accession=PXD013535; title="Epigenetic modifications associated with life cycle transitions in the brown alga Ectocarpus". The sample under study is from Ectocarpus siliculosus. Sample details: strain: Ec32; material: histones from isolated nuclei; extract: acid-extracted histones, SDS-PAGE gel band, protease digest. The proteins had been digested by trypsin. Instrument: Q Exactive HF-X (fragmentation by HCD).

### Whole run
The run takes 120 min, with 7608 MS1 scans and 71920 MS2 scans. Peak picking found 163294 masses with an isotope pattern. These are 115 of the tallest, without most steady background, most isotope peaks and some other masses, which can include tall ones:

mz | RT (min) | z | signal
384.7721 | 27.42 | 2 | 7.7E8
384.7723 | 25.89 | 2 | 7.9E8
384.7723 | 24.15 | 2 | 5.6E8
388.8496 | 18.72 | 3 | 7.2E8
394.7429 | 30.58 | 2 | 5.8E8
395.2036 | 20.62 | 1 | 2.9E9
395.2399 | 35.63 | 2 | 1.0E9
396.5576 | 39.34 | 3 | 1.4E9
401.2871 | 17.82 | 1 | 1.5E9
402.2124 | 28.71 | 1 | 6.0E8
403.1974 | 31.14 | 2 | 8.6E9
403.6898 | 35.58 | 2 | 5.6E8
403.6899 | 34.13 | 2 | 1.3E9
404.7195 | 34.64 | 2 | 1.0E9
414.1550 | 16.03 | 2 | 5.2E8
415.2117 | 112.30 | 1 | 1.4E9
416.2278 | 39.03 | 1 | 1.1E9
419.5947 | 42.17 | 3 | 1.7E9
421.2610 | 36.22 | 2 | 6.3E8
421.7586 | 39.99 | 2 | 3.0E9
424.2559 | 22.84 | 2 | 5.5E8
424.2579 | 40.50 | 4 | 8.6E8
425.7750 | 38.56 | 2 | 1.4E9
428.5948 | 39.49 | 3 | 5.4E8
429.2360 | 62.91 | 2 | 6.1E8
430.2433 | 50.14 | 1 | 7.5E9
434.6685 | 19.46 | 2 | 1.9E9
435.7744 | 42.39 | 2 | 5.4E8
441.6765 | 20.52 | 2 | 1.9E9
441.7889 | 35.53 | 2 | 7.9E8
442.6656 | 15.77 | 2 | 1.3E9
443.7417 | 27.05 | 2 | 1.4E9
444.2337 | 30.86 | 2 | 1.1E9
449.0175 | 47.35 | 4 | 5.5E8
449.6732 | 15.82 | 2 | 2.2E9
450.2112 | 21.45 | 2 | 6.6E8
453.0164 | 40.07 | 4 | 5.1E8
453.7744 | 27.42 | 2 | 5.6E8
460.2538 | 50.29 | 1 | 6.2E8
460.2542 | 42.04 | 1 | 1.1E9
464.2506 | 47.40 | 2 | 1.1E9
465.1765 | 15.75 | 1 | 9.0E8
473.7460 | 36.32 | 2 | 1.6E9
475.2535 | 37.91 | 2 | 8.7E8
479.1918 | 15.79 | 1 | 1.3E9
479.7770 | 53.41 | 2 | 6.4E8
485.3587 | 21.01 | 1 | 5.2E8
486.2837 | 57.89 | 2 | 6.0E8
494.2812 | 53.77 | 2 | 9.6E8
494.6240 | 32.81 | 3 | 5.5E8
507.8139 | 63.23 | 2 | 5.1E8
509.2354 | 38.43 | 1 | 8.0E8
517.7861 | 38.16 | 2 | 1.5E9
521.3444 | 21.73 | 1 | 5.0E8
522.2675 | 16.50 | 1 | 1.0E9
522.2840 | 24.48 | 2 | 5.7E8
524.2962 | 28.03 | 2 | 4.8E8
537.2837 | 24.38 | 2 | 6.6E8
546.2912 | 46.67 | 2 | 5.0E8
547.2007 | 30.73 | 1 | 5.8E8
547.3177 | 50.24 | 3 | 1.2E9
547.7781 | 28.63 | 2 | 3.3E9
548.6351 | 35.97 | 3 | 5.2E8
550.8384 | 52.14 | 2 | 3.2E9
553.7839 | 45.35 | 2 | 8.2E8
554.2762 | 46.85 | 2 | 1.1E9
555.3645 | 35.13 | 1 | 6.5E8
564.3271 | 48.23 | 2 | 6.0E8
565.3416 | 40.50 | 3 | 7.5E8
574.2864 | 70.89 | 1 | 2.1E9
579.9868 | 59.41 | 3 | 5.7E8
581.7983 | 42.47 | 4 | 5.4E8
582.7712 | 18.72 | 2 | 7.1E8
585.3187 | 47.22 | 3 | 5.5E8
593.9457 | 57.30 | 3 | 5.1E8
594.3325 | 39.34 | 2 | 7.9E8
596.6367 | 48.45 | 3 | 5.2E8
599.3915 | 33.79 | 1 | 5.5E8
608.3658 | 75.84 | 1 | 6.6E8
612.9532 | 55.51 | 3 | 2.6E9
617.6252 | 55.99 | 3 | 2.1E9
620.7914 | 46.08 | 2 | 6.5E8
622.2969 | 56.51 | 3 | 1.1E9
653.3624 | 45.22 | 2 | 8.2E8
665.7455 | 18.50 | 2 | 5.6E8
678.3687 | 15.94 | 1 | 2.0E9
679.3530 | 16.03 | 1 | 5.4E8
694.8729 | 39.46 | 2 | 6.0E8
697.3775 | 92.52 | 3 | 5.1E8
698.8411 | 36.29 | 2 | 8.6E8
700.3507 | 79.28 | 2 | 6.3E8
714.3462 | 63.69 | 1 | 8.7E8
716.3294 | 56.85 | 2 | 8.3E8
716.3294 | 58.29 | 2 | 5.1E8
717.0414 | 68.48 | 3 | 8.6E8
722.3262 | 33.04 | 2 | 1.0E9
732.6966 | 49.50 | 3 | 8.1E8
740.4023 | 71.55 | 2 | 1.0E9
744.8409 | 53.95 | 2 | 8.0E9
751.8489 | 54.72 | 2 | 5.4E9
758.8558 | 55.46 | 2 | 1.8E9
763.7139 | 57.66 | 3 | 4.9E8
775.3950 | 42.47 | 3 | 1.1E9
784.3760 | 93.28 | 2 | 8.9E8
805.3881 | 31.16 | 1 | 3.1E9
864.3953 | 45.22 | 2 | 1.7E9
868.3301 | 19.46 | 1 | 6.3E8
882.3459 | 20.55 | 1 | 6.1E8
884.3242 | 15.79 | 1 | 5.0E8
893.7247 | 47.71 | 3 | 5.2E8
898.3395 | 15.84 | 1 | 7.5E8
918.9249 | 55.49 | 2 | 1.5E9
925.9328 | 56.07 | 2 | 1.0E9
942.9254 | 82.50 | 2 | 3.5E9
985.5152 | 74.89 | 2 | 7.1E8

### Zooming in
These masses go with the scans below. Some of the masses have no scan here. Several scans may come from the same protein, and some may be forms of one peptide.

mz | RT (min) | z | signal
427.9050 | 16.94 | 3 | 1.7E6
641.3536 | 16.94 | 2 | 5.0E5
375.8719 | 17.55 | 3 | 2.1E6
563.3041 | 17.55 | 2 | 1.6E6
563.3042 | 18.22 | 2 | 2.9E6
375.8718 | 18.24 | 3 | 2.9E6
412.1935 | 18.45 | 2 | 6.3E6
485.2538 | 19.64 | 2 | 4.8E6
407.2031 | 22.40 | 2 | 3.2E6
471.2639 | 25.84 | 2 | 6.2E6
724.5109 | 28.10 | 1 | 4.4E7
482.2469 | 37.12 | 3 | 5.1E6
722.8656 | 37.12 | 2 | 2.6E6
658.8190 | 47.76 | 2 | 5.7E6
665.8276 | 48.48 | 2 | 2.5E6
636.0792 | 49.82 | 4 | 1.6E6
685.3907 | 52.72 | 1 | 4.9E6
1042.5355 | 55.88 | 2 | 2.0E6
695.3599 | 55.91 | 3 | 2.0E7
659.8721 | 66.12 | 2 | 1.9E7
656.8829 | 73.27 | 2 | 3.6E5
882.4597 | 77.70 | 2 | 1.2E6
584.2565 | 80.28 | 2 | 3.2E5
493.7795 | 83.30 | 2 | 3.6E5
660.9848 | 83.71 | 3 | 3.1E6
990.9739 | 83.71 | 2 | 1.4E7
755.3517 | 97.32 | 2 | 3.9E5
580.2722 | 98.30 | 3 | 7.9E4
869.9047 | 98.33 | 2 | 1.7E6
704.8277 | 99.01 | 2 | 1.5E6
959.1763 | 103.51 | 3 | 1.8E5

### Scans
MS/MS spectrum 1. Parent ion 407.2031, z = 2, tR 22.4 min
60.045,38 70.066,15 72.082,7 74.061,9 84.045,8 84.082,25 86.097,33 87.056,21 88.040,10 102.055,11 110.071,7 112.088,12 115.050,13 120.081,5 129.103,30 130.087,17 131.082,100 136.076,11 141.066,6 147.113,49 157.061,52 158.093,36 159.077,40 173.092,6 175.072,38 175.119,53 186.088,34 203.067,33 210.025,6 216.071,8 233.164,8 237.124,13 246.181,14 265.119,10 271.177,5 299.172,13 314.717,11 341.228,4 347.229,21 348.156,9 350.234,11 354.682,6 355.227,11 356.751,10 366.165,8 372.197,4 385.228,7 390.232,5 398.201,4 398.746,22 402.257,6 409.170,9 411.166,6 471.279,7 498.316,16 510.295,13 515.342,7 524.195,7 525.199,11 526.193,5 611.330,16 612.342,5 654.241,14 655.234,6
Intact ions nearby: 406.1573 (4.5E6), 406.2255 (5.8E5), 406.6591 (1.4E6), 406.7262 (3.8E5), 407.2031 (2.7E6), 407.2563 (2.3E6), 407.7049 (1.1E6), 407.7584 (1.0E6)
Proposed peptide: SDTYTVK [moderate]
Source protein: ATP synthase gamma chain, chloroplastic (ATP, D8LBF0), if the peptide is right
Annotation: a1 (60.045), V immonium (72.082), T immonium (74.061), K-NH3 immonium (84.082), D immonium (88.040), y1-H2O (129.103), y1-NH3 (130.087), Y immonium (136.076), y1 (147.113), a2 (175.072), b2 (203.067), y2 (246.181), y3 (347.229), internal-TYT-H2O (348.156), y6-H2O++ (354.682), internal-TYT (366.165), p-H2O++ (398.201), y4 (510.295)

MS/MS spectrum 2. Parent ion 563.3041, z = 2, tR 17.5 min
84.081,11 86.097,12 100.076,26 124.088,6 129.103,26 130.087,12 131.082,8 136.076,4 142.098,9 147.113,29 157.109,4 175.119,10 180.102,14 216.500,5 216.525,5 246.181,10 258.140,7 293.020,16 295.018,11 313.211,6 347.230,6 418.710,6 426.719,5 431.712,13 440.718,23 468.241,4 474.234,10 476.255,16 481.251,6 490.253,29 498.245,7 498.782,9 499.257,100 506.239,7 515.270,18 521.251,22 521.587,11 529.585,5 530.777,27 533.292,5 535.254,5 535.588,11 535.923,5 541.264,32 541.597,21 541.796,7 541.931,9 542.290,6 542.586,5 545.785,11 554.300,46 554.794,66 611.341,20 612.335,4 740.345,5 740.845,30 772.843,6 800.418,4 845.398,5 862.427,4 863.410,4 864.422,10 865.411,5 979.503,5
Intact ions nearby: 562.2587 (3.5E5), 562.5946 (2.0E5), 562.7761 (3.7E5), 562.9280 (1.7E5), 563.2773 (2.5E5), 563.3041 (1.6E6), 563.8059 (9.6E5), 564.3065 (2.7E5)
Proposed peptide: RRSDTYTVK [very high]
Source protein: ATP synthase gamma chain, chloroplastic (ATP, D8LBF0)
Annotation: K-NH3 immonium (84.081), y1-H2O (129.103), y1-NH3 (130.087), Y immonium (136.076), y1 (147.113), y2 (246.181), b4++ (258.140), b2 (313.211), y3 (347.230), b7-H2O++ (431.712), b7++ (440.718), y8-H2O++ (476.255), b8-H2O++ (481.251), b8++ (490.253), b4-NH3 (498.245), b4 (515.270), p-H2O++ (554.300), p-NH3++ (554.794), y5 (611.341), b7-H2O (862.427), b7-NH3 (863.410), b8 (979.503)

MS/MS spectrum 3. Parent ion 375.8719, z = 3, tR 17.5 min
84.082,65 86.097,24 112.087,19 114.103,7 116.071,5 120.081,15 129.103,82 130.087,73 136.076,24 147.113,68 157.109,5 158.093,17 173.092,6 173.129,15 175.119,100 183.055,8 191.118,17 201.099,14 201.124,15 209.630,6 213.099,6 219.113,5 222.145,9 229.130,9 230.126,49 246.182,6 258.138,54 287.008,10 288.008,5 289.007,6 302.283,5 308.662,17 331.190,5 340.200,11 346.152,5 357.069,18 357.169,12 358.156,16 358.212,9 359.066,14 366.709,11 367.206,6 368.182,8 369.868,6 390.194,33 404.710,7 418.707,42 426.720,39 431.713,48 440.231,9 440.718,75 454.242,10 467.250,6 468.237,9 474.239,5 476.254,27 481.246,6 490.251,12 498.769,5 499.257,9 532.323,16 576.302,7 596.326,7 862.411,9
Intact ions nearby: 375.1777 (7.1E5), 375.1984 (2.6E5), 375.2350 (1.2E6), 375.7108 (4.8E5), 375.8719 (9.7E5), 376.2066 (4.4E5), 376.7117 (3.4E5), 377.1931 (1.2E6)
The same neutral mass as scan 2, at another charge and at about the same time. Shared peaks include scan 2's b4++, b7++, b8++, y1 and y2.
Proposed peptide: RRSDTYTVK [very high]
Source protein: ATP synthase gamma chain, chloroplastic (ATP, D8LBF0)
Annotation: K-NH3 immonium (84.082), R-NH3 immonium (112.087), y1-H2O (129.103), y1-NH3 (130.087), Y immonium (136.076), y1 (147.113), b2++ (157.109), y2 (246.182), b4++ (258.138), b5++ (308.662), p-H2O+++ (369.868), b6++ (390.194), b7-H2O++ (431.713), b7++ (440.718), y8-H2O++ (476.254), b8-H2O++ (481.246), b8++ (490.251), b7-H2O (862.411)

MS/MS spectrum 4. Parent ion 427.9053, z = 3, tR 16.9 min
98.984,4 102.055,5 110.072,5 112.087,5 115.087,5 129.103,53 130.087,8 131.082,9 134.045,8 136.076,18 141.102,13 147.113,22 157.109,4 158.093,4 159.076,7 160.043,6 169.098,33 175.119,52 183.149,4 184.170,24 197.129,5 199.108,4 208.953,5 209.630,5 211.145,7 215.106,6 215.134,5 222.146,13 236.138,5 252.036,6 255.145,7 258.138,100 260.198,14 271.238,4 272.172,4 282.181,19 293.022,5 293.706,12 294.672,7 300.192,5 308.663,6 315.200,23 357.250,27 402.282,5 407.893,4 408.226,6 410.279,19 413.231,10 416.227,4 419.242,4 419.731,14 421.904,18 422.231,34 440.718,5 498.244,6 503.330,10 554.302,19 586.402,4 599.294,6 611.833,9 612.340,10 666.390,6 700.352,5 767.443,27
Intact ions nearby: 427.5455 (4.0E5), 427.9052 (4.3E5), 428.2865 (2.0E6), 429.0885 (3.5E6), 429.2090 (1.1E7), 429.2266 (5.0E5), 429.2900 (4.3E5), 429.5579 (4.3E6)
Compared with scan 3, this peptide measures about 156.10 Da heavier. The peaks in common include that scan's b2++, b4++, b5++ and b7++. Moved by the same mass: scan 3's y2 to 402.282 (y3 here).
Proposed peptide: RRSDTYTVKR [very high]
Source protein: ATP synthase gamma chain, chloroplastic (ATP, D8LBF0)
Annotation: R-NH3 immonium (112.087), Y immonium (136.076), b2++ (157.109), y1-NH3 (158.093), y1 (175.119), b4++ (258.138), b5++ (308.663), y3 (402.282), p-H2O+++ (421.904), p-NH3+++ (422.231), b7++ (440.718), b4-NH3 (498.244), y4 (503.330), b9++ (554.302), b5-NH3 (599.294), y5 (666.390), y6 (767.443)

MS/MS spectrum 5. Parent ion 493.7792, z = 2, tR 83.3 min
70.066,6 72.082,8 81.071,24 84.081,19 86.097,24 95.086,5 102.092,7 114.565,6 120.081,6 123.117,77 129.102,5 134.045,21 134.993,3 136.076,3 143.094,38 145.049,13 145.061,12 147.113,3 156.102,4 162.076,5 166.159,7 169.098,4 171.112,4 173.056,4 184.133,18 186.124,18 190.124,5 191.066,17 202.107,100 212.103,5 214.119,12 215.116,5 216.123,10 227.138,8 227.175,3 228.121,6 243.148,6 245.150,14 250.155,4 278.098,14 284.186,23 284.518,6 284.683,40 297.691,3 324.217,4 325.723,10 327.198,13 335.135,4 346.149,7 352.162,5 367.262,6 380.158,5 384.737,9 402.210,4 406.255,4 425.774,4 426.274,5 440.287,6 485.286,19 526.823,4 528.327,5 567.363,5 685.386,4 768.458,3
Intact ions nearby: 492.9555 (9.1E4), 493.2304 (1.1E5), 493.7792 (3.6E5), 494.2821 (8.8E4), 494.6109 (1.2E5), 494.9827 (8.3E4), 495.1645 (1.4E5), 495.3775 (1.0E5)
Proposed peptide: NVLLVGLSGD [high]
Source protein: ATP synthase gamma chain, chloroplastic (ATP, D8LBF0)
Annotation: V immonium (72.082), L/I immonium (86.097), y1 (134.045), y2-H2O (173.056), a2 (186.124), y2 (191.066), b2 (214.119), y3 (278.098), b4 (440.287)

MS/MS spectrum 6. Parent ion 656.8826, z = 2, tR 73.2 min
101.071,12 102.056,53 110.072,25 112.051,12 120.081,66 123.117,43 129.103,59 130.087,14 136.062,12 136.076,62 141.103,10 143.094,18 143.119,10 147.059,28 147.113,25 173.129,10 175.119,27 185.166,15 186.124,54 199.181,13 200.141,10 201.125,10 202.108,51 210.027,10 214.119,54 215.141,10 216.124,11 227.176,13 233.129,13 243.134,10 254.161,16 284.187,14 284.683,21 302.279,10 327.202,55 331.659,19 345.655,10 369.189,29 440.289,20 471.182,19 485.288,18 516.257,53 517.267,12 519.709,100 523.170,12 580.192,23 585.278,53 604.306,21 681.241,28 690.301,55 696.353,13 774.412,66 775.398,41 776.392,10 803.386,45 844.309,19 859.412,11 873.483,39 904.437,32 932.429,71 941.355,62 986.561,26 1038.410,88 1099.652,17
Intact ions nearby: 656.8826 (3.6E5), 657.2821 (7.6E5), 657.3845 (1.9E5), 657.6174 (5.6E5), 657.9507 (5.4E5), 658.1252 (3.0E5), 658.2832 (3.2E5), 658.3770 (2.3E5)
Against scan 5, this peptide measures about 326.21 Da heavier. The peaks in common include scan 5's b2 and b4. Shifted by that mass: scan 5's y2 to 517.267 (y5 here), y3 to 604.306 (y6 here).
Proposed peptide: NVLLVGLSGDRGL [very high]
Source protein: ATP synthase gamma chain, chloroplastic (ATP, D8LBF0)
Annotation: a2 (186.124), b2 (214.119), b3 (327.202), b4 (440.289), y5 (517.267), y6 (604.306), y8 (774.412), y9 (873.483), y10 (986.561), y11 (1099.652)

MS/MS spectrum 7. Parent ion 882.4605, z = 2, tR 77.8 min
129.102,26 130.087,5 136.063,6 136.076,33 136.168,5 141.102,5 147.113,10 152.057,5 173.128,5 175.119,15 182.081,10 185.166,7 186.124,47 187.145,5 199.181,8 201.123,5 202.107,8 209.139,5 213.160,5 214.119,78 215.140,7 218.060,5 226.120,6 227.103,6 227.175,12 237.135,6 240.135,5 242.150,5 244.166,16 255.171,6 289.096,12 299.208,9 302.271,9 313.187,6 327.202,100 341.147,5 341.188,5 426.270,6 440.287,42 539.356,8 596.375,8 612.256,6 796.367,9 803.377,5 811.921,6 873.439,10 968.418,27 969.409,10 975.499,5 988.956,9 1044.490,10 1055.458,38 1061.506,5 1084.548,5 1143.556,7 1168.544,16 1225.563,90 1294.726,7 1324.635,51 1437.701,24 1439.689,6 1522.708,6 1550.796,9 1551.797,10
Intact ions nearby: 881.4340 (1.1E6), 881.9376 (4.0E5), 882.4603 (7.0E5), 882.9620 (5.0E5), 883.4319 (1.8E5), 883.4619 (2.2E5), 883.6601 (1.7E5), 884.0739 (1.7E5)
Relative to scan 6, the neutral mass is about 451.16 Da heavier. The peaks in common include that scan's b2, b3 and b4. Shifted by that mass: scan 6's y5 to 968.418 (y9 here), y6 to 1055.458 (y10 here), y8 to 1225.563 (y12 here), y9 to 1324.635 (y13 here), y10 to 1437.701 (y14 here).
Proposed peptide: NVLLVGLSGDRGLC(+57.02)GAY [very high]
Source protein: ATP synthase gamma chain, chloroplastic (ATP, D8LBF0)
Annotation: Y immonium (136.076), internal-LS-CO (173.128), y1 (182.081), internal-VL-CO (185.166), a2 (186.124), internal-LL-CO (199.181), internal-LS (201.123), internal-VL (213.160), b2 (214.119), internal-C(+57.02)G (218.060), internal-LL (227.175), internal-C(+57.02)GA (289.096), a3 (299.208), b3 (327.202), b4 (440.287), b5 (539.356), b6 (596.375), y7 (796.367), y9 (968.418), y10 (1055.458), y11 (1168.544), y12 (1225.563), y13 (1324.635), y14 (1437.701), y15 (1550.796), y15 isotope (1551.797)

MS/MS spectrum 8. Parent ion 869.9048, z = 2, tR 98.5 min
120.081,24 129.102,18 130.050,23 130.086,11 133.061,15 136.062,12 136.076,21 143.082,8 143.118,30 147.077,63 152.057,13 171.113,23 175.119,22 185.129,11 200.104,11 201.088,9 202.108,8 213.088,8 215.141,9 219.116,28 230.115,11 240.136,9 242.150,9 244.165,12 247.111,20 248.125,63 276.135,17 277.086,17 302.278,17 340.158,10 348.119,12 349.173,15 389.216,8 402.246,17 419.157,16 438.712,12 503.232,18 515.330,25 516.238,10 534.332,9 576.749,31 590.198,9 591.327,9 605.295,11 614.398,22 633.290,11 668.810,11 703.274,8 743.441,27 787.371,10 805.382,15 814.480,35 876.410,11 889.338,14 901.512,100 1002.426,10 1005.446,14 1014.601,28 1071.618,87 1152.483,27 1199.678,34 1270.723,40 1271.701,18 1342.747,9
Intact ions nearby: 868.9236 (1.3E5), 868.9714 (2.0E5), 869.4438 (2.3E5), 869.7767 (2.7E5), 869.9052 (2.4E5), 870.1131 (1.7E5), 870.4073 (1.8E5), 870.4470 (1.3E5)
Proposed peptide: GIEDETDEIFQLTTQ [high]
Source protein: ATP synthase gamma chain, chloroplastic (ATP, D8LBF0)
Annotation: F immonium (120.081), y1-NH3 (130.050), a2 (143.118), y1 (147.077), b2 (171.113), y2-H2O (230.115), y2 (248.125), y3 (349.173), internal-IFQ (389.216), b8 (889.338), b9 (1002.426)

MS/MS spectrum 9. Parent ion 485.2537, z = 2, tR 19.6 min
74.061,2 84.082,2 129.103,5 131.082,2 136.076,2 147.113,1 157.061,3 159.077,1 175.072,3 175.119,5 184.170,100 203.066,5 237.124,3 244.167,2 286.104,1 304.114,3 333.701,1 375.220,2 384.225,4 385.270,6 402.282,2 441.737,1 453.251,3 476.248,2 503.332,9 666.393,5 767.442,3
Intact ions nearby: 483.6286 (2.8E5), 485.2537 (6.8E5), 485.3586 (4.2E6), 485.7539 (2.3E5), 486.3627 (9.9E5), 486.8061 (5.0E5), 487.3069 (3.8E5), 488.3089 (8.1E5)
Compared with scan 4, the neutral mass is about 312.20 Da lighter. The peaks in common include that scan's y1, y3, y4, y5 and y6.
Proposed peptide: SDTYTVKR [very high]
Source protein: ATP synthase gamma chain, chloroplastic (ATP, D8LBF0)
Annotation: T immonium (74.061), K-NH3 immonium (84.082), Y immonium (136.076), a2 (175.072), y1 (175.119), b2 (203.066), b3-H2O (286.104), b3 (304.114), y5++ (333.701), y6-H2O++ (375.220), y6++ (384.225), y3 (402.282), y7++ (441.737), p-H2O++ (476.248), y4 (503.332), y5 (666.393), y6 (767.442)

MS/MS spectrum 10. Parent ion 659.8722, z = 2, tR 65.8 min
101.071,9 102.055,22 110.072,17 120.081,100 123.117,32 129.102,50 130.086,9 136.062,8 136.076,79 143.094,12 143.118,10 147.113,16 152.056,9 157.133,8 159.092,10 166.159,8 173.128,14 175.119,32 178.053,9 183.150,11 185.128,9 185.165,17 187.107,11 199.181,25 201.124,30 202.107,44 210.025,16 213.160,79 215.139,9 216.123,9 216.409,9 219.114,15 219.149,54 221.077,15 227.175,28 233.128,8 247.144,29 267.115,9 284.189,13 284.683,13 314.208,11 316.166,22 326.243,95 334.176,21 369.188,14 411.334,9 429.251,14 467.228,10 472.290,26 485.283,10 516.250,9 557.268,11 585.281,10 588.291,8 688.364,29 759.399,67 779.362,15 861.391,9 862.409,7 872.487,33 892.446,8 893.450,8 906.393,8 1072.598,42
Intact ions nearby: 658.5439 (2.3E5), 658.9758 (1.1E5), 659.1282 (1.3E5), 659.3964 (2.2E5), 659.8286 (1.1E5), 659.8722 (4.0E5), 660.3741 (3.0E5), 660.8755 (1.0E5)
Proposed peptide: FVSLIASEPSIR [very high]
Source protein: ATP synthase gamma chain, chloroplastic (ATP, D8LBF0)
Annotation: E immonium (102.055), F immonium (120.081), y1 (175.119), a2 (219.149), b2 (247.144), internal-SLI (314.208), b3-H2O (316.166), b3 (334.176), b4-H2O (429.251), y4 (472.290), y6 (688.364), y7 (759.399), y8 (872.487), y10 (1072.598)

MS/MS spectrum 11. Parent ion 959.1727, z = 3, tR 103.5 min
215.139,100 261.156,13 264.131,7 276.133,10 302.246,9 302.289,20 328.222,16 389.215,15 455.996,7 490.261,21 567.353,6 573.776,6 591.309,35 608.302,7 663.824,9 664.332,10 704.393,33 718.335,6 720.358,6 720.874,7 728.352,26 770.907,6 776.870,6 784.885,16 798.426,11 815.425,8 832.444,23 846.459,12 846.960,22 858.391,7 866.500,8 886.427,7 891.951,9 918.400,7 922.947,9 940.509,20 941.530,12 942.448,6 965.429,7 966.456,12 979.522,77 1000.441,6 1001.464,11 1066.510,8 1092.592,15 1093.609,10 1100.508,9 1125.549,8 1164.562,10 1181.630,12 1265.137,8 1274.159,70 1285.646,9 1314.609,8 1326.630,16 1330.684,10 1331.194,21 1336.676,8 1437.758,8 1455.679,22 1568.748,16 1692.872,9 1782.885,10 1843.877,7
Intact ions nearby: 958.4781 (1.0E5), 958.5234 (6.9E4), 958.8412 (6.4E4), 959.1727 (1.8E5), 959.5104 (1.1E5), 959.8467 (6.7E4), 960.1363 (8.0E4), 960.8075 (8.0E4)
Proposed peptide: TLLPLSIRGIEDETDEIFQLTTQGGK via the M+1 peak [high]
Source protein: ATP synthase gamma chain, chloroplastic (ATP, D8LBF0)
Annotation: b2 (215.139), y3 (261.156), internal-FQ (276.133), b3 (328.222), y4 (389.215), y5 (490.261), y6 (591.309), y7 (704.393), y8-NH3 (815.425), y8 (832.444), b16++ (891.951), y9 (979.522), y10 (1092.592), y20++ (1125.549), y23-H2O++ (1265.137), y23++ (1274.159), y24++ (1330.684), y24++ isotope (1331.194), y12 (1336.676), p++ (1437.758), b16 (1782.885)

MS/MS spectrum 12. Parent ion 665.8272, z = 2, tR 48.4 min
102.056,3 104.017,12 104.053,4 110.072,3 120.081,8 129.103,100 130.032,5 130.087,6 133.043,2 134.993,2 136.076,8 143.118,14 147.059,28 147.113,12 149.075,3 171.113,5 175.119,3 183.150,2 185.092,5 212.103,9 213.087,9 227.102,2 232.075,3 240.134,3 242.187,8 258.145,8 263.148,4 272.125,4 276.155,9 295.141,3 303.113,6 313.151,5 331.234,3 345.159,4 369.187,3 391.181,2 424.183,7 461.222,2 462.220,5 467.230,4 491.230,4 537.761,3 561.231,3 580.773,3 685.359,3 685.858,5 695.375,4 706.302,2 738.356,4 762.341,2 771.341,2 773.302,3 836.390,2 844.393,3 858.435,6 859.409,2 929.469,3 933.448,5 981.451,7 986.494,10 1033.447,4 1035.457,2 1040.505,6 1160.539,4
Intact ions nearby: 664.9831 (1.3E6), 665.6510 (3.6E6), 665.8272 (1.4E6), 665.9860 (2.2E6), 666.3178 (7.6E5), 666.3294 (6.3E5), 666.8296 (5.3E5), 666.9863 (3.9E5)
Proposed peptide: GLC(+71.04)GAYNSYAIK [high]
Source protein: ATP synthase gamma chain, chloroplastic (ATP, D8LBF0)
Annotation: y1-H2O (129.103), y1-NH3 (130.087), Y immonium (136.076), a2 (143.118), y1 (147.113), b2 (171.113), y2-H2O (242.187), y3 (331.234), b3 (345.159), y10++ (580.773), y6 (695.375), y7 (858.435), y8 (929.469), y9 (986.494), y10 (1160.539)

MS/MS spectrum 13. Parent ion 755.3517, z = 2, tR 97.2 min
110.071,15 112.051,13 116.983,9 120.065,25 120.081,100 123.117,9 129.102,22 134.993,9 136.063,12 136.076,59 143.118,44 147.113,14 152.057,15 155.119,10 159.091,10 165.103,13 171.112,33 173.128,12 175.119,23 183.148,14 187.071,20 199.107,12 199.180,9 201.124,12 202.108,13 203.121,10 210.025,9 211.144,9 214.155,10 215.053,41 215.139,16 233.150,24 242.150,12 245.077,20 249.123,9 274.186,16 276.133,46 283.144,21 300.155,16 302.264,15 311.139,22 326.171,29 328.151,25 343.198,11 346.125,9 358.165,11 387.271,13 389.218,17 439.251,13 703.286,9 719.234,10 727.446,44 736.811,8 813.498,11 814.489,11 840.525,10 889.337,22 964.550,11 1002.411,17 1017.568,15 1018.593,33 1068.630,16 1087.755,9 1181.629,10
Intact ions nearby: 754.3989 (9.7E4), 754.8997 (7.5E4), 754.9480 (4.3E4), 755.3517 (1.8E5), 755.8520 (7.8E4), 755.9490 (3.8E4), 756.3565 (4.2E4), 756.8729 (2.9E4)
Relative to scan 8, the neutral mass is about 229.11 Da lighter. The peaks in common include that scan's b2 and b8. Shifted by that mass: scan 8's y3 to 120.065 (y1 here).
Proposed peptide: GIEDETDEIFQLT [very high]
Source protein: ATP synthase gamma chain, chloroplastic (ATP, D8LBF0)
Annotation: y1 (120.065), F immonium (120.081), a2 (143.118), b2 (171.112), y2-H2O (215.139), y2 (233.150), b3 (300.155), y3-H2O (343.198), internal-DET (346.125), internal-IFQ (389.218), b8 (889.337)

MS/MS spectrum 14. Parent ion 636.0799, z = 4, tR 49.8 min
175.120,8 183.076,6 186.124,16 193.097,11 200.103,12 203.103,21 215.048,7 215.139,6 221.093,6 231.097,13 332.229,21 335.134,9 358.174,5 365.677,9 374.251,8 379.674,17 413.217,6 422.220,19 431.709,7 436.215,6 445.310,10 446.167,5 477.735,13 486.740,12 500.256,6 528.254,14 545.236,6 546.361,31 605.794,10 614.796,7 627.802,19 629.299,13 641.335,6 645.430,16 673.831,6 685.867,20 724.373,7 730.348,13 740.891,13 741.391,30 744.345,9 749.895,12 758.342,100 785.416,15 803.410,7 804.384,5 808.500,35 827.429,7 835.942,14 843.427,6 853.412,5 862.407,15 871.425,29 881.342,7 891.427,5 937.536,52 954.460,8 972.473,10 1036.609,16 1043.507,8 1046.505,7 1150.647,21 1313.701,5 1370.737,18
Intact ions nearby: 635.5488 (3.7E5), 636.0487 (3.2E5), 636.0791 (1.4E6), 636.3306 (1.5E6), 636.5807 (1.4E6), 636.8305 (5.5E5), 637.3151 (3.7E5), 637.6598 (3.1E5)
Proposed peptide: TEARGNELTAQGYNVEYVTIGKK [very high]
Source protein: ATP synthase gamma chain, chloroplastic (ATP, D8LBF0)
Annotation: internal-GK (186.124), internal-GY-CO (193.097), internal-AQ (200.103), a2 (203.103), internal-LT (215.139), internal-GY (221.093), b2 (231.097), y3 (332.229), internal-GYN (335.134), internal-TAQG (358.174), b7++ (379.674), b8++ (436.215), y4 (445.310), b9-H2O++ (477.735), b9++ (486.740), y5 (546.361), b12-H2O++ (605.794), b12++ (614.796), b6 (629.299), y6 (645.430), y12++ (685.867), a7 (730.348), y13-H2O++ (740.891), y13-NH3++ (741.391), b14-H2O++ (744.345), y13++ (749.895), b7 (758.342), y14++ (785.416), y7 (808.500), y15-NH3++ (827.429), y15++ (835.942), a8 (843.427), b8-H2O (853.412), b8 (871.425), y8 (937.536), b9-H2O (954.460), b9 (972.473), y9 (1036.609), b10 (1043.507), y10 (1150.647), y11 (1313.701), y12 (1370.737)

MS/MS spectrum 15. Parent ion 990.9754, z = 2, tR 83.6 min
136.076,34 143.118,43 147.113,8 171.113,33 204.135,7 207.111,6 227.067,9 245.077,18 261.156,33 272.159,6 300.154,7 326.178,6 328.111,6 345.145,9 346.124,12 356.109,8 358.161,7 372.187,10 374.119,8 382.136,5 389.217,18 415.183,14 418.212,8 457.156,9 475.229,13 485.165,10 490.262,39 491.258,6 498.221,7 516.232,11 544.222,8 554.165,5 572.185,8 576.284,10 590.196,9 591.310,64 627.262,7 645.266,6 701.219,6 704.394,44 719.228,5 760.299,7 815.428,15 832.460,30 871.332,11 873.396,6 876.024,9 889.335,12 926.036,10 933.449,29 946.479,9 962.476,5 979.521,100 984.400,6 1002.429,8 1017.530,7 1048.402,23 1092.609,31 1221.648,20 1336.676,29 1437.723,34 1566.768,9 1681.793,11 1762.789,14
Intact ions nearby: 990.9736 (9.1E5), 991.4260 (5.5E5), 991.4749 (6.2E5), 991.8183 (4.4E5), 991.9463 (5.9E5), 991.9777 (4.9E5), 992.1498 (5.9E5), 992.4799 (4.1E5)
Compared with scan 8, this peptide measures about 242.14 Da heavier. Shared peaks include scan 8's b2, b8 and b9. Shifted by that mass: that scan's y1 to 389.217 (y4 here), y2 to 490.262 (y5 here), y3 to 591.310 (y6 here).
Proposed peptide: GIEDETDEIFQLTTQGGK [very high]
Source protein: ATP synthase gamma chain, chloroplastic (ATP, D8LBF0)
Annotation: a2 (143.118), y1 (147.113), b2 (171.113), y2 (204.135), internal-ED-H2O (227.067), internal-ED (245.077), y3 (261.156), a3 (272.159), b3 (300.154), internal-DET (346.124), internal-EDE-H2O (356.109), internal-IED (358.161), y4-NH3 (372.187), internal-EDE (374.119), y4 (389.217), b4 (415.183), y5 (490.262), a5 (516.232), b5 (544.222), y6 (591.310), b6-H2O (627.262), y7 (704.394), b7 (760.299), y8-NH3 (815.428), y8 (832.460), b8-H2O (871.332), b8 (889.335), y9 (979.521), b9 (1002.429), y10 (1092.609), y11 (1221.648), y12 (1336.676), y13 (1437.723), y14 (1566.768), y15 (1681.793)

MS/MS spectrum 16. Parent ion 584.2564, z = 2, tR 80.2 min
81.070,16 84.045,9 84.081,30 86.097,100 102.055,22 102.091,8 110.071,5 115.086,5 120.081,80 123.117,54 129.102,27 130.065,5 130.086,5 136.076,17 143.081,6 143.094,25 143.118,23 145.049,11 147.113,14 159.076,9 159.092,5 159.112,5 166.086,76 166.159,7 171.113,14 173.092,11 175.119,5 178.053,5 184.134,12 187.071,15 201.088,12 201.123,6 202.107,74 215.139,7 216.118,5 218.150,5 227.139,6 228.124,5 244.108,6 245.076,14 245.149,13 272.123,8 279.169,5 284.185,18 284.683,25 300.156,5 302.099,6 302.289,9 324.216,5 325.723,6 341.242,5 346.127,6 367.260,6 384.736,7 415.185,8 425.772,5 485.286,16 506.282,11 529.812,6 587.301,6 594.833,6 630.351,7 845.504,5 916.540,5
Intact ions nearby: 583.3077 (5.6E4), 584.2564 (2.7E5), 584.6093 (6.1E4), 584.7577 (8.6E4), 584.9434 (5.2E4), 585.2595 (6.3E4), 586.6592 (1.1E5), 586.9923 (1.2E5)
Compared with scan 15, the neutral mass is about 813.44 Da lighter. Recurring here: scan 15's b2, b3 and b4. Moved by the same mass: that scan's y9 to 166.086 (y1 here), y10 to 279.169 (y2 here).
Proposed peptide: GIEDETDEIF [moderate]
Source protein: ATP synthase gamma chain, chloroplastic (ATP, D8LBF0), if the peptide is right
Annotation: E-H2O immonium (84.045), L/I immonium (86.097), E immonium (102.055), F immonium (120.081), a2 (143.118), y1 (166.086), b2 (171.113), y2 (279.169), b3 (300.156), internal-DET (346.127), b4 (415.185)

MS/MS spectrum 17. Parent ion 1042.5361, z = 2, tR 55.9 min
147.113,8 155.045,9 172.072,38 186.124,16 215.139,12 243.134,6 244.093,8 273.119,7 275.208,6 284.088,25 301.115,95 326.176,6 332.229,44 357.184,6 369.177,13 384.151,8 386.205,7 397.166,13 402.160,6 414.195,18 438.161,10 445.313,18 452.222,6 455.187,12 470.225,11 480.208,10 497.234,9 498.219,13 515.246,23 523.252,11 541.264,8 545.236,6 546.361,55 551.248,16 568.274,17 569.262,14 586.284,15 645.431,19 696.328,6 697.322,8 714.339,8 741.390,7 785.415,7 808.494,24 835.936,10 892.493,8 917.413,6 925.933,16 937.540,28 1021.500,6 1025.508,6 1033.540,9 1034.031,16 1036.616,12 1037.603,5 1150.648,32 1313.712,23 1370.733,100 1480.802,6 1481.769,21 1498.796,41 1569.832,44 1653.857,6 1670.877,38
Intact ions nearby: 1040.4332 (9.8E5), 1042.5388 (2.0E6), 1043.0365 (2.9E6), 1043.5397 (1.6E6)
Against scan 14, the neutral mass is about 457.23 Da lighter. Recurring here: scan 14's y6, y7, y8, y10, y11, y12, y14++ and y15++. Shifted by that mass: that scan's b6 to 172.072 (b2 here), b7 to 301.115 (b3 here), b8 to 414.195 (b4 here), b9 to 515.246 (b5 here), b10 to 586.284 (b6 here).
Proposed peptide: GNELTAQGYNVEYVTIGKK [very high]
Source protein: ATP synthase gamma chain, chloroplastic (ATP, D8LBF0)
Annotation: y1 (147.113), b2-NH3 (155.045), b2 (172.072), internal-GK (186.124), internal-LT (215.139), internal-EL (243.134), internal-NE (244.093), a3 (273.119), y2 (275.208), b3-NH3 (284.088), b3 (301.115), y3 (332.229), a4 (386.205), b4 (414.195), y4 (445.313), b5-H2O (497.234), b5-NH3 (498.219), b5 (515.246), y5 (546.361), b6-H2O (568.274), b6-NH3 (569.262), b6 (586.284), y6 (645.431), b7-H2O (696.328), b7-NH3 (697.322), b7 (714.339), y13-NH3++ (741.390), y14++ (785.415), y7 (808.494), y15++ (835.936), y8 (937.540), p-H2O++ (1033.540), p-NH3++ (1034.031), y10 (1150.648), y11 (1313.712), y12 (1370.733), y13-NH3 (1481.769), y13 (1498.796), y14 (1569.832), y15-NH3 (1653.857), y15 (1670.877)

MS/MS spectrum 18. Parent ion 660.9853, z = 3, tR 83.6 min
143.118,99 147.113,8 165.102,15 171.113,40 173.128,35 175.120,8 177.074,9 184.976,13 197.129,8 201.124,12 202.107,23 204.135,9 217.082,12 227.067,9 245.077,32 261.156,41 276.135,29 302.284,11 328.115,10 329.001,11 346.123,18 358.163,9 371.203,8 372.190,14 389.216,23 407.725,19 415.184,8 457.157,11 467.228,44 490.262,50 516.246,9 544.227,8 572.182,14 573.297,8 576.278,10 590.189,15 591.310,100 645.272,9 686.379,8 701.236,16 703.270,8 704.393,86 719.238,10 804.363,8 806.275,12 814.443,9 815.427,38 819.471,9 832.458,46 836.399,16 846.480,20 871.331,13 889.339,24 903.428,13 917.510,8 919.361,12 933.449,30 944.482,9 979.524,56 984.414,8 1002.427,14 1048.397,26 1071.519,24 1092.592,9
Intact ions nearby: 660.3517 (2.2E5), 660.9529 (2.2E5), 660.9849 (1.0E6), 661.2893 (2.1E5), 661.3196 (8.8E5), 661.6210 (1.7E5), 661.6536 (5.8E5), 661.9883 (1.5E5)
Same neutral mass as scan 15, in a different charge state and at about the same time. The peaks in common include scan 15's y3, y4, y5, y6, y7, y8, y9 and y10.
Proposed peptide: GIEDETDEIFQLTTQGGK [very high]
Source protein: ATP synthase gamma chain, chloroplastic (ATP, D8LBF0)
Annotation: a2 (143.118), y1 (147.113), b2 (171.113), y2 (204.135), internal-TD (217.082), internal-ED-H2O (227.067), internal-ED (245.077), y3 (261.156), internal-FQ (276.135), internal-DET-H2O (328.115), internal-DET (346.123), internal-IED (358.163), y4-H2O (371.203), y4-NH3 (372.190), y4 (389.216), y8-H2O++ (407.725), b4 (415.184), y5 (490.262), b5 (544.227), y6-H2O (573.297), y6 (591.310), b6 (645.272), y7-H2O (686.379), y7 (704.393), y8-H2O (814.443), y8-NH3 (815.427), y8 (832.458), b8-H2O (871.331), b8 (889.339), y9 (979.524), b9-H2O (984.414), b9 (1002.427), y10 (1092.592)

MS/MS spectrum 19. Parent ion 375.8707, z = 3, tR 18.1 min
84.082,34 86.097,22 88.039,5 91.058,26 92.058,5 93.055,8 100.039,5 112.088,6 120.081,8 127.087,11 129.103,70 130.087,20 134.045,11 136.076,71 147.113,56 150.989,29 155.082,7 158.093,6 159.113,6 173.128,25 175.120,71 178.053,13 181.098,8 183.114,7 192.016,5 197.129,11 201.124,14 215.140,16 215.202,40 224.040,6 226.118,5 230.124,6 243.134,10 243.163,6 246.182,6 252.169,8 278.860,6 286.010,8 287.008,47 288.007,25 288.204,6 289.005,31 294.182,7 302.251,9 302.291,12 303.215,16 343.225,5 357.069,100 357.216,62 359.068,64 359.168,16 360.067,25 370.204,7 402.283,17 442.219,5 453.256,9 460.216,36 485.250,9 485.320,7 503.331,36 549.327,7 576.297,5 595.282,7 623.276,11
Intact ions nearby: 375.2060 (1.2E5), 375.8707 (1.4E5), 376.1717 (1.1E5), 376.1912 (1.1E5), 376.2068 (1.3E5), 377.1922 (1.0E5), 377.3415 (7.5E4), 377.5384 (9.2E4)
Against scan 9, this peptide measures about 156.10 Da heavier. The peaks in common include that scan's y1, y3 and y4. Moved by the same mass: that scan's b2 to 359.168 (b3 here), b3 to 460.216 (b4 here).
Proposed peptide: RSDTYTVKR [very high]
Source protein: ATP synthase gamma chain, chloroplastic (ATP, D8LBF0)
Annotation: K-NH3 immonium (84.082), D immonium (88.039), R-NH3 immonium (112.088), Y immonium (136.076), y1-NH3 (158.093), y1 (175.120), y4-H2O++ (243.163), y4++ (252.169), y2 (303.215), b3 (359.168), y3 (402.283), b4 (460.216), y8++ (485.250), y4-H2O (485.320), y4 (503.331), a5 (595.282), b5 (623.276)

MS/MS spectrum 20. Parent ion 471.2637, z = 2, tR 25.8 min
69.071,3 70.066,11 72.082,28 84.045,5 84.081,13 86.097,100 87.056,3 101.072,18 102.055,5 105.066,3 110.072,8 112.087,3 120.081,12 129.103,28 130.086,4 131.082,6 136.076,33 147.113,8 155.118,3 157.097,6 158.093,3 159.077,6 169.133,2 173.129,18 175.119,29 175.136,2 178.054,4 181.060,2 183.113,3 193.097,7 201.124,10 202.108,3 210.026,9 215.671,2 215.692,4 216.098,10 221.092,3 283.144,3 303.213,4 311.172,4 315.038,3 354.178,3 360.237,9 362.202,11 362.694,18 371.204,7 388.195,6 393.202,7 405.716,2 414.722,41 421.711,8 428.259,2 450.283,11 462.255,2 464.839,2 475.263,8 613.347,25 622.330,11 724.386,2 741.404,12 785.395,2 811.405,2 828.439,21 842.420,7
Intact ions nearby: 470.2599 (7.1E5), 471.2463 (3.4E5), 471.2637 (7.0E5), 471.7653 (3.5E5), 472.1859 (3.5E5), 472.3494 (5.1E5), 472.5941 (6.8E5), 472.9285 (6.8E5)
Proposed peptide: ISQYFKR [very high]
Source protein: ATP synthase gamma chain, chloroplastic (ATP, D8LBF0)
Annotation: Q-NH3 immonium (84.045), K-NH3 immonium (84.081), L/I immonium (86.097), Q immonium (101.072), R-NH3 immonium (112.087), F immonium (120.081), Y immonium (136.076), y1-NH3 (158.093), a2 (173.129), y1 (175.119), b2-H2O (183.113), b2 (201.124), internal-SQ (216.098), y2 (303.213), b3-H2O (311.172), y5-NH3++ (362.694), y5++ (371.204), y6-H2O++ (405.716), y6++ (414.722), y3 (450.283), p-H2O++ (462.255), y4 (613.347), y5-NH3 (724.386), y5 (741.404), y6-NH3 (811.405), y6 (828.439)

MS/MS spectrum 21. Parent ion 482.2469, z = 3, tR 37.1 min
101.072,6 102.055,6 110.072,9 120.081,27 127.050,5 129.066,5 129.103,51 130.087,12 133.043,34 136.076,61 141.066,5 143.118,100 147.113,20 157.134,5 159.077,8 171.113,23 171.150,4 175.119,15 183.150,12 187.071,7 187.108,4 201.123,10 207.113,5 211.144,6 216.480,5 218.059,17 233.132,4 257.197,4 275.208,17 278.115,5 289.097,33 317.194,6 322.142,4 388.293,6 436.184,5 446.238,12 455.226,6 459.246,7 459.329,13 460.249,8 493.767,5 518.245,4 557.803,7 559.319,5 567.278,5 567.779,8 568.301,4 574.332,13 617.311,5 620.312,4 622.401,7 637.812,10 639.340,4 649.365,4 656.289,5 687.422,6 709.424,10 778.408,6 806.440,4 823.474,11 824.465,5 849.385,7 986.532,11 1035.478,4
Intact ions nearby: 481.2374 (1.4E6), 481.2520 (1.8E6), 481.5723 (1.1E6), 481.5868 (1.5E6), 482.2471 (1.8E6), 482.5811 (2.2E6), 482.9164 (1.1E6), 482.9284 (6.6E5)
Compared with scan 12, the neutral mass is about 114.08 Da heavier. Recurring here: that scan's b2 and y1. Moved by the same mass, divided by the ion's charge: that scan's y10++ to 637.812 (y11++ here).
Proposed peptide: GLC(+57.02)GAYNSYAIKK [very high]
Source protein: ATP synthase gamma chain, chloroplastic (ATP, D8LBF0)
Annotation: internal-GA-CO (101.072), internal-GA (129.066), y1-H2O (129.103), y1-NH3 (130.087), C(cam) immonium (133.043), Y immonium (136.076), a2 (143.118), y1 (147.113), b2 (171.113), internal-C(+57.02)G (218.059), y2-H2O (257.197), y2 (275.208), internal-YN (278.115), internal-C(+57.02)GA (289.097), internal-SYA (322.142), y3 (388.293), internal-AYNS (436.184), y4 (459.329), y8++ (493.767), y10++ (557.803), y11++ (637.812), y6 (709.424), y7-NH3 (806.440), y7 (823.474), y8 (986.532)

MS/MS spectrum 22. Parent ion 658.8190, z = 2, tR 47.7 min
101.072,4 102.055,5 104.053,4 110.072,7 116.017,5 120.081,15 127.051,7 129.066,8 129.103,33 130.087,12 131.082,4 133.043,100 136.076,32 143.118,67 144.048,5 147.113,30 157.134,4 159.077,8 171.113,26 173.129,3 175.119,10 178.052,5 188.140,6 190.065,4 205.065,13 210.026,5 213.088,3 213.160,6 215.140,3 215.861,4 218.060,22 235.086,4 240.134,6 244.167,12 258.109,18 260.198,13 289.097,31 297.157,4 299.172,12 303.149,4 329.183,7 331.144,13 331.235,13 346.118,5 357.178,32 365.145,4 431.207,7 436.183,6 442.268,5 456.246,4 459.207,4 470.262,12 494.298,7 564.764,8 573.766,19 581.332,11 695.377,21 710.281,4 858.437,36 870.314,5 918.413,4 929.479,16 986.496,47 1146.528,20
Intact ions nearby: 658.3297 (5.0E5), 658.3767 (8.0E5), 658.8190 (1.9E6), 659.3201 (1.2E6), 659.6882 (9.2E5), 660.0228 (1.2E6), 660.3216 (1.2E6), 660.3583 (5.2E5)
Against scan 12, this peptide measures about 14.02 Da lighter. Recurring here: scan 12's b2, y1, y3, y6, y7, y8 and y9. Shifted by that mass, divided by the ion's charge: scan 12's b3 to 331.144, y10 to 1146.528, y10++ to 573.766.
Proposed peptide: GLC(+57.02)GAYNSYAIK [very high]
Source protein: ATP synthase gamma chain, chloroplastic (ATP, D8LBF0)
Annotation: internal-GA-CO (101.072), internal-GA (129.066), y1-H2O (129.103), y1-NH3 (130.087), C(cam) immonium (133.043), Y immonium (136.076), a2 (143.118), y1 (147.113), b2 (171.113), internal-C(+57.02)G-CO (190.065), internal-C(+57.02)G (218.060), y2 (260.198), internal-C(+57.02)GA (289.097), a3 (303.149), b3 (331.144), y3 (331.235), internal-YNS (365.145), a5 (431.207), internal-AYNS (436.183), b5 (459.207), y4 (494.298), y10-H2O++ (564.764), y10++ (573.766), y5 (581.332), y6 (695.377), y7 (858.437), y8 (929.479), y9 (986.496), y10 (1146.528)

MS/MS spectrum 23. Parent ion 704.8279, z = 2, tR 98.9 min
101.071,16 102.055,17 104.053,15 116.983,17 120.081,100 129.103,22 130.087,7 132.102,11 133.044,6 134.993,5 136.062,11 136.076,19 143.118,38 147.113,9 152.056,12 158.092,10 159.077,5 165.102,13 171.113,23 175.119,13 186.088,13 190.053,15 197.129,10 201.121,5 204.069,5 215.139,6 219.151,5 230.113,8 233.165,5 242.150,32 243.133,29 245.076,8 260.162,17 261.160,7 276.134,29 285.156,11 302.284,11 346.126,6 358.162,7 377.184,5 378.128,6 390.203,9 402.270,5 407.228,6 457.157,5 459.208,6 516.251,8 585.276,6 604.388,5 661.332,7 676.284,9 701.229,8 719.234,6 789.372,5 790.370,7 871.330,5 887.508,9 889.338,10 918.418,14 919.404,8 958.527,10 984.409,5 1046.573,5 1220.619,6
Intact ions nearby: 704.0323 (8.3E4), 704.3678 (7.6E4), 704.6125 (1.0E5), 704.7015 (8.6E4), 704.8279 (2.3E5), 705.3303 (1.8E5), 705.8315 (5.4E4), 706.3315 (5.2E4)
Relative to scan 13, the neutral mass is about 101.05 Da lighter. Recurring here: that scan's b2 and b8. Shifted by that mass: scan 13's y2 to 132.102 (y1 here).
Proposed peptide: GIEDETDEIFQL [high]
Source protein: ATP synthase gamma chain, chloroplastic (ATP, D8LBF0)
Annotation: Q immonium (101.071), E immonium (102.055), F immonium (120.081), y1 (132.102), a2 (143.118), b2 (171.113), y2-H2O (242.150), y2-NH3 (243.133), y2 (260.162), internal-DET (346.126), internal-IED (358.162), y3-NH3 (390.203), y3 (407.228), internal-TDEI (459.208), b8-H2O (871.330), b8 (889.338), b9-H2O (984.409)

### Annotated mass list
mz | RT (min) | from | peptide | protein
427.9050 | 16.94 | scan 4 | RRSDTYTVKR | ATP
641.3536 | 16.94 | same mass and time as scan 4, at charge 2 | RRSDTYTVKR | ATP
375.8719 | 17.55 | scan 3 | RRSDTYTVK | ATP
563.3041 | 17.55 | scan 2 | RRSDTYTVK | ATP
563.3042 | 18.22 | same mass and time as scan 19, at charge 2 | RSDTYTVKR | ATP
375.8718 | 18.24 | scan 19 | RSDTYTVKR | ATP
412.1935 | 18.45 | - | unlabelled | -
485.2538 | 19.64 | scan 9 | SDTYTVKR | ATP
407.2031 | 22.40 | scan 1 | SDTYTVK (uncertain) | ATP, if the peptide is right
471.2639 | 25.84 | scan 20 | ISQYFKR | ATP
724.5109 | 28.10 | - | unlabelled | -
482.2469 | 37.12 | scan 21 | GLC(+57.02)GAYNSYAIKK | ATP
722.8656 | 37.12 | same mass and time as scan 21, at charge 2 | GLC(+57.02)GAYNSYAIKK | ATP
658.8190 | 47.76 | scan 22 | GLC(+57.02)GAYNSYAIK | ATP
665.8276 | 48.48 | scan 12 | GLC(+71.04)GAYNSYAIK | ATP
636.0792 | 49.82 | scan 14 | TEARGNELTAQGYNVEYVTIGKK | ATP
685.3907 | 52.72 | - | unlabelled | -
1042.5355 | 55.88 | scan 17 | GNELTAQGYNVEYVTIGKK | ATP
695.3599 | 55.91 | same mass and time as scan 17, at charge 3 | GNELTAQGYNVEYVTIGKK | ATP
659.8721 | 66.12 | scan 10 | FVSLIASEPSIR | ATP
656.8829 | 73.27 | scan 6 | NVLLVGLSGDRGL | ATP
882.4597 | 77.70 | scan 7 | NVLLVGLSGDRGLC(+57.02)GAY | ATP
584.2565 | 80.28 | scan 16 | GIEDETDEIF (uncertain) | ATP, if the peptide is right
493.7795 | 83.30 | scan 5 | NVLLVGLSGD | ATP
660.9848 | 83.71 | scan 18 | GIEDETDEIFQLTTQGGK | ATP
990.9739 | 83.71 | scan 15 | GIEDETDEIFQLTTQGGK | ATP
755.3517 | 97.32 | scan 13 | GIEDETDEIFQLT | ATP
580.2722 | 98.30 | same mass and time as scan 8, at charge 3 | GIEDETDEIFQLTTQ | ATP
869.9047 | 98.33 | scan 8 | GIEDETDEIFQLTTQ | ATP
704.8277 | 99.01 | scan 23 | GIEDETDEIFQL | ATP
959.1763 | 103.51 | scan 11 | TLLPLSIRGIEDETDEIFQLTTQGGK via the M+1 peak | ATP

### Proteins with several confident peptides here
- Scans 2, 3, 4, 5, 6, 7, 8, 9, 10, 11, 12, 13, 14, 15, 17, 18, 19, 20, 21, 22 and 23: 18 peptides of ATP synthase gamma chain, chloroplastic (ATP, D8LBF0). These scans cover residues 132-194 and 233-270 of its 376 residues. Scans 1 and 16 may belong here too.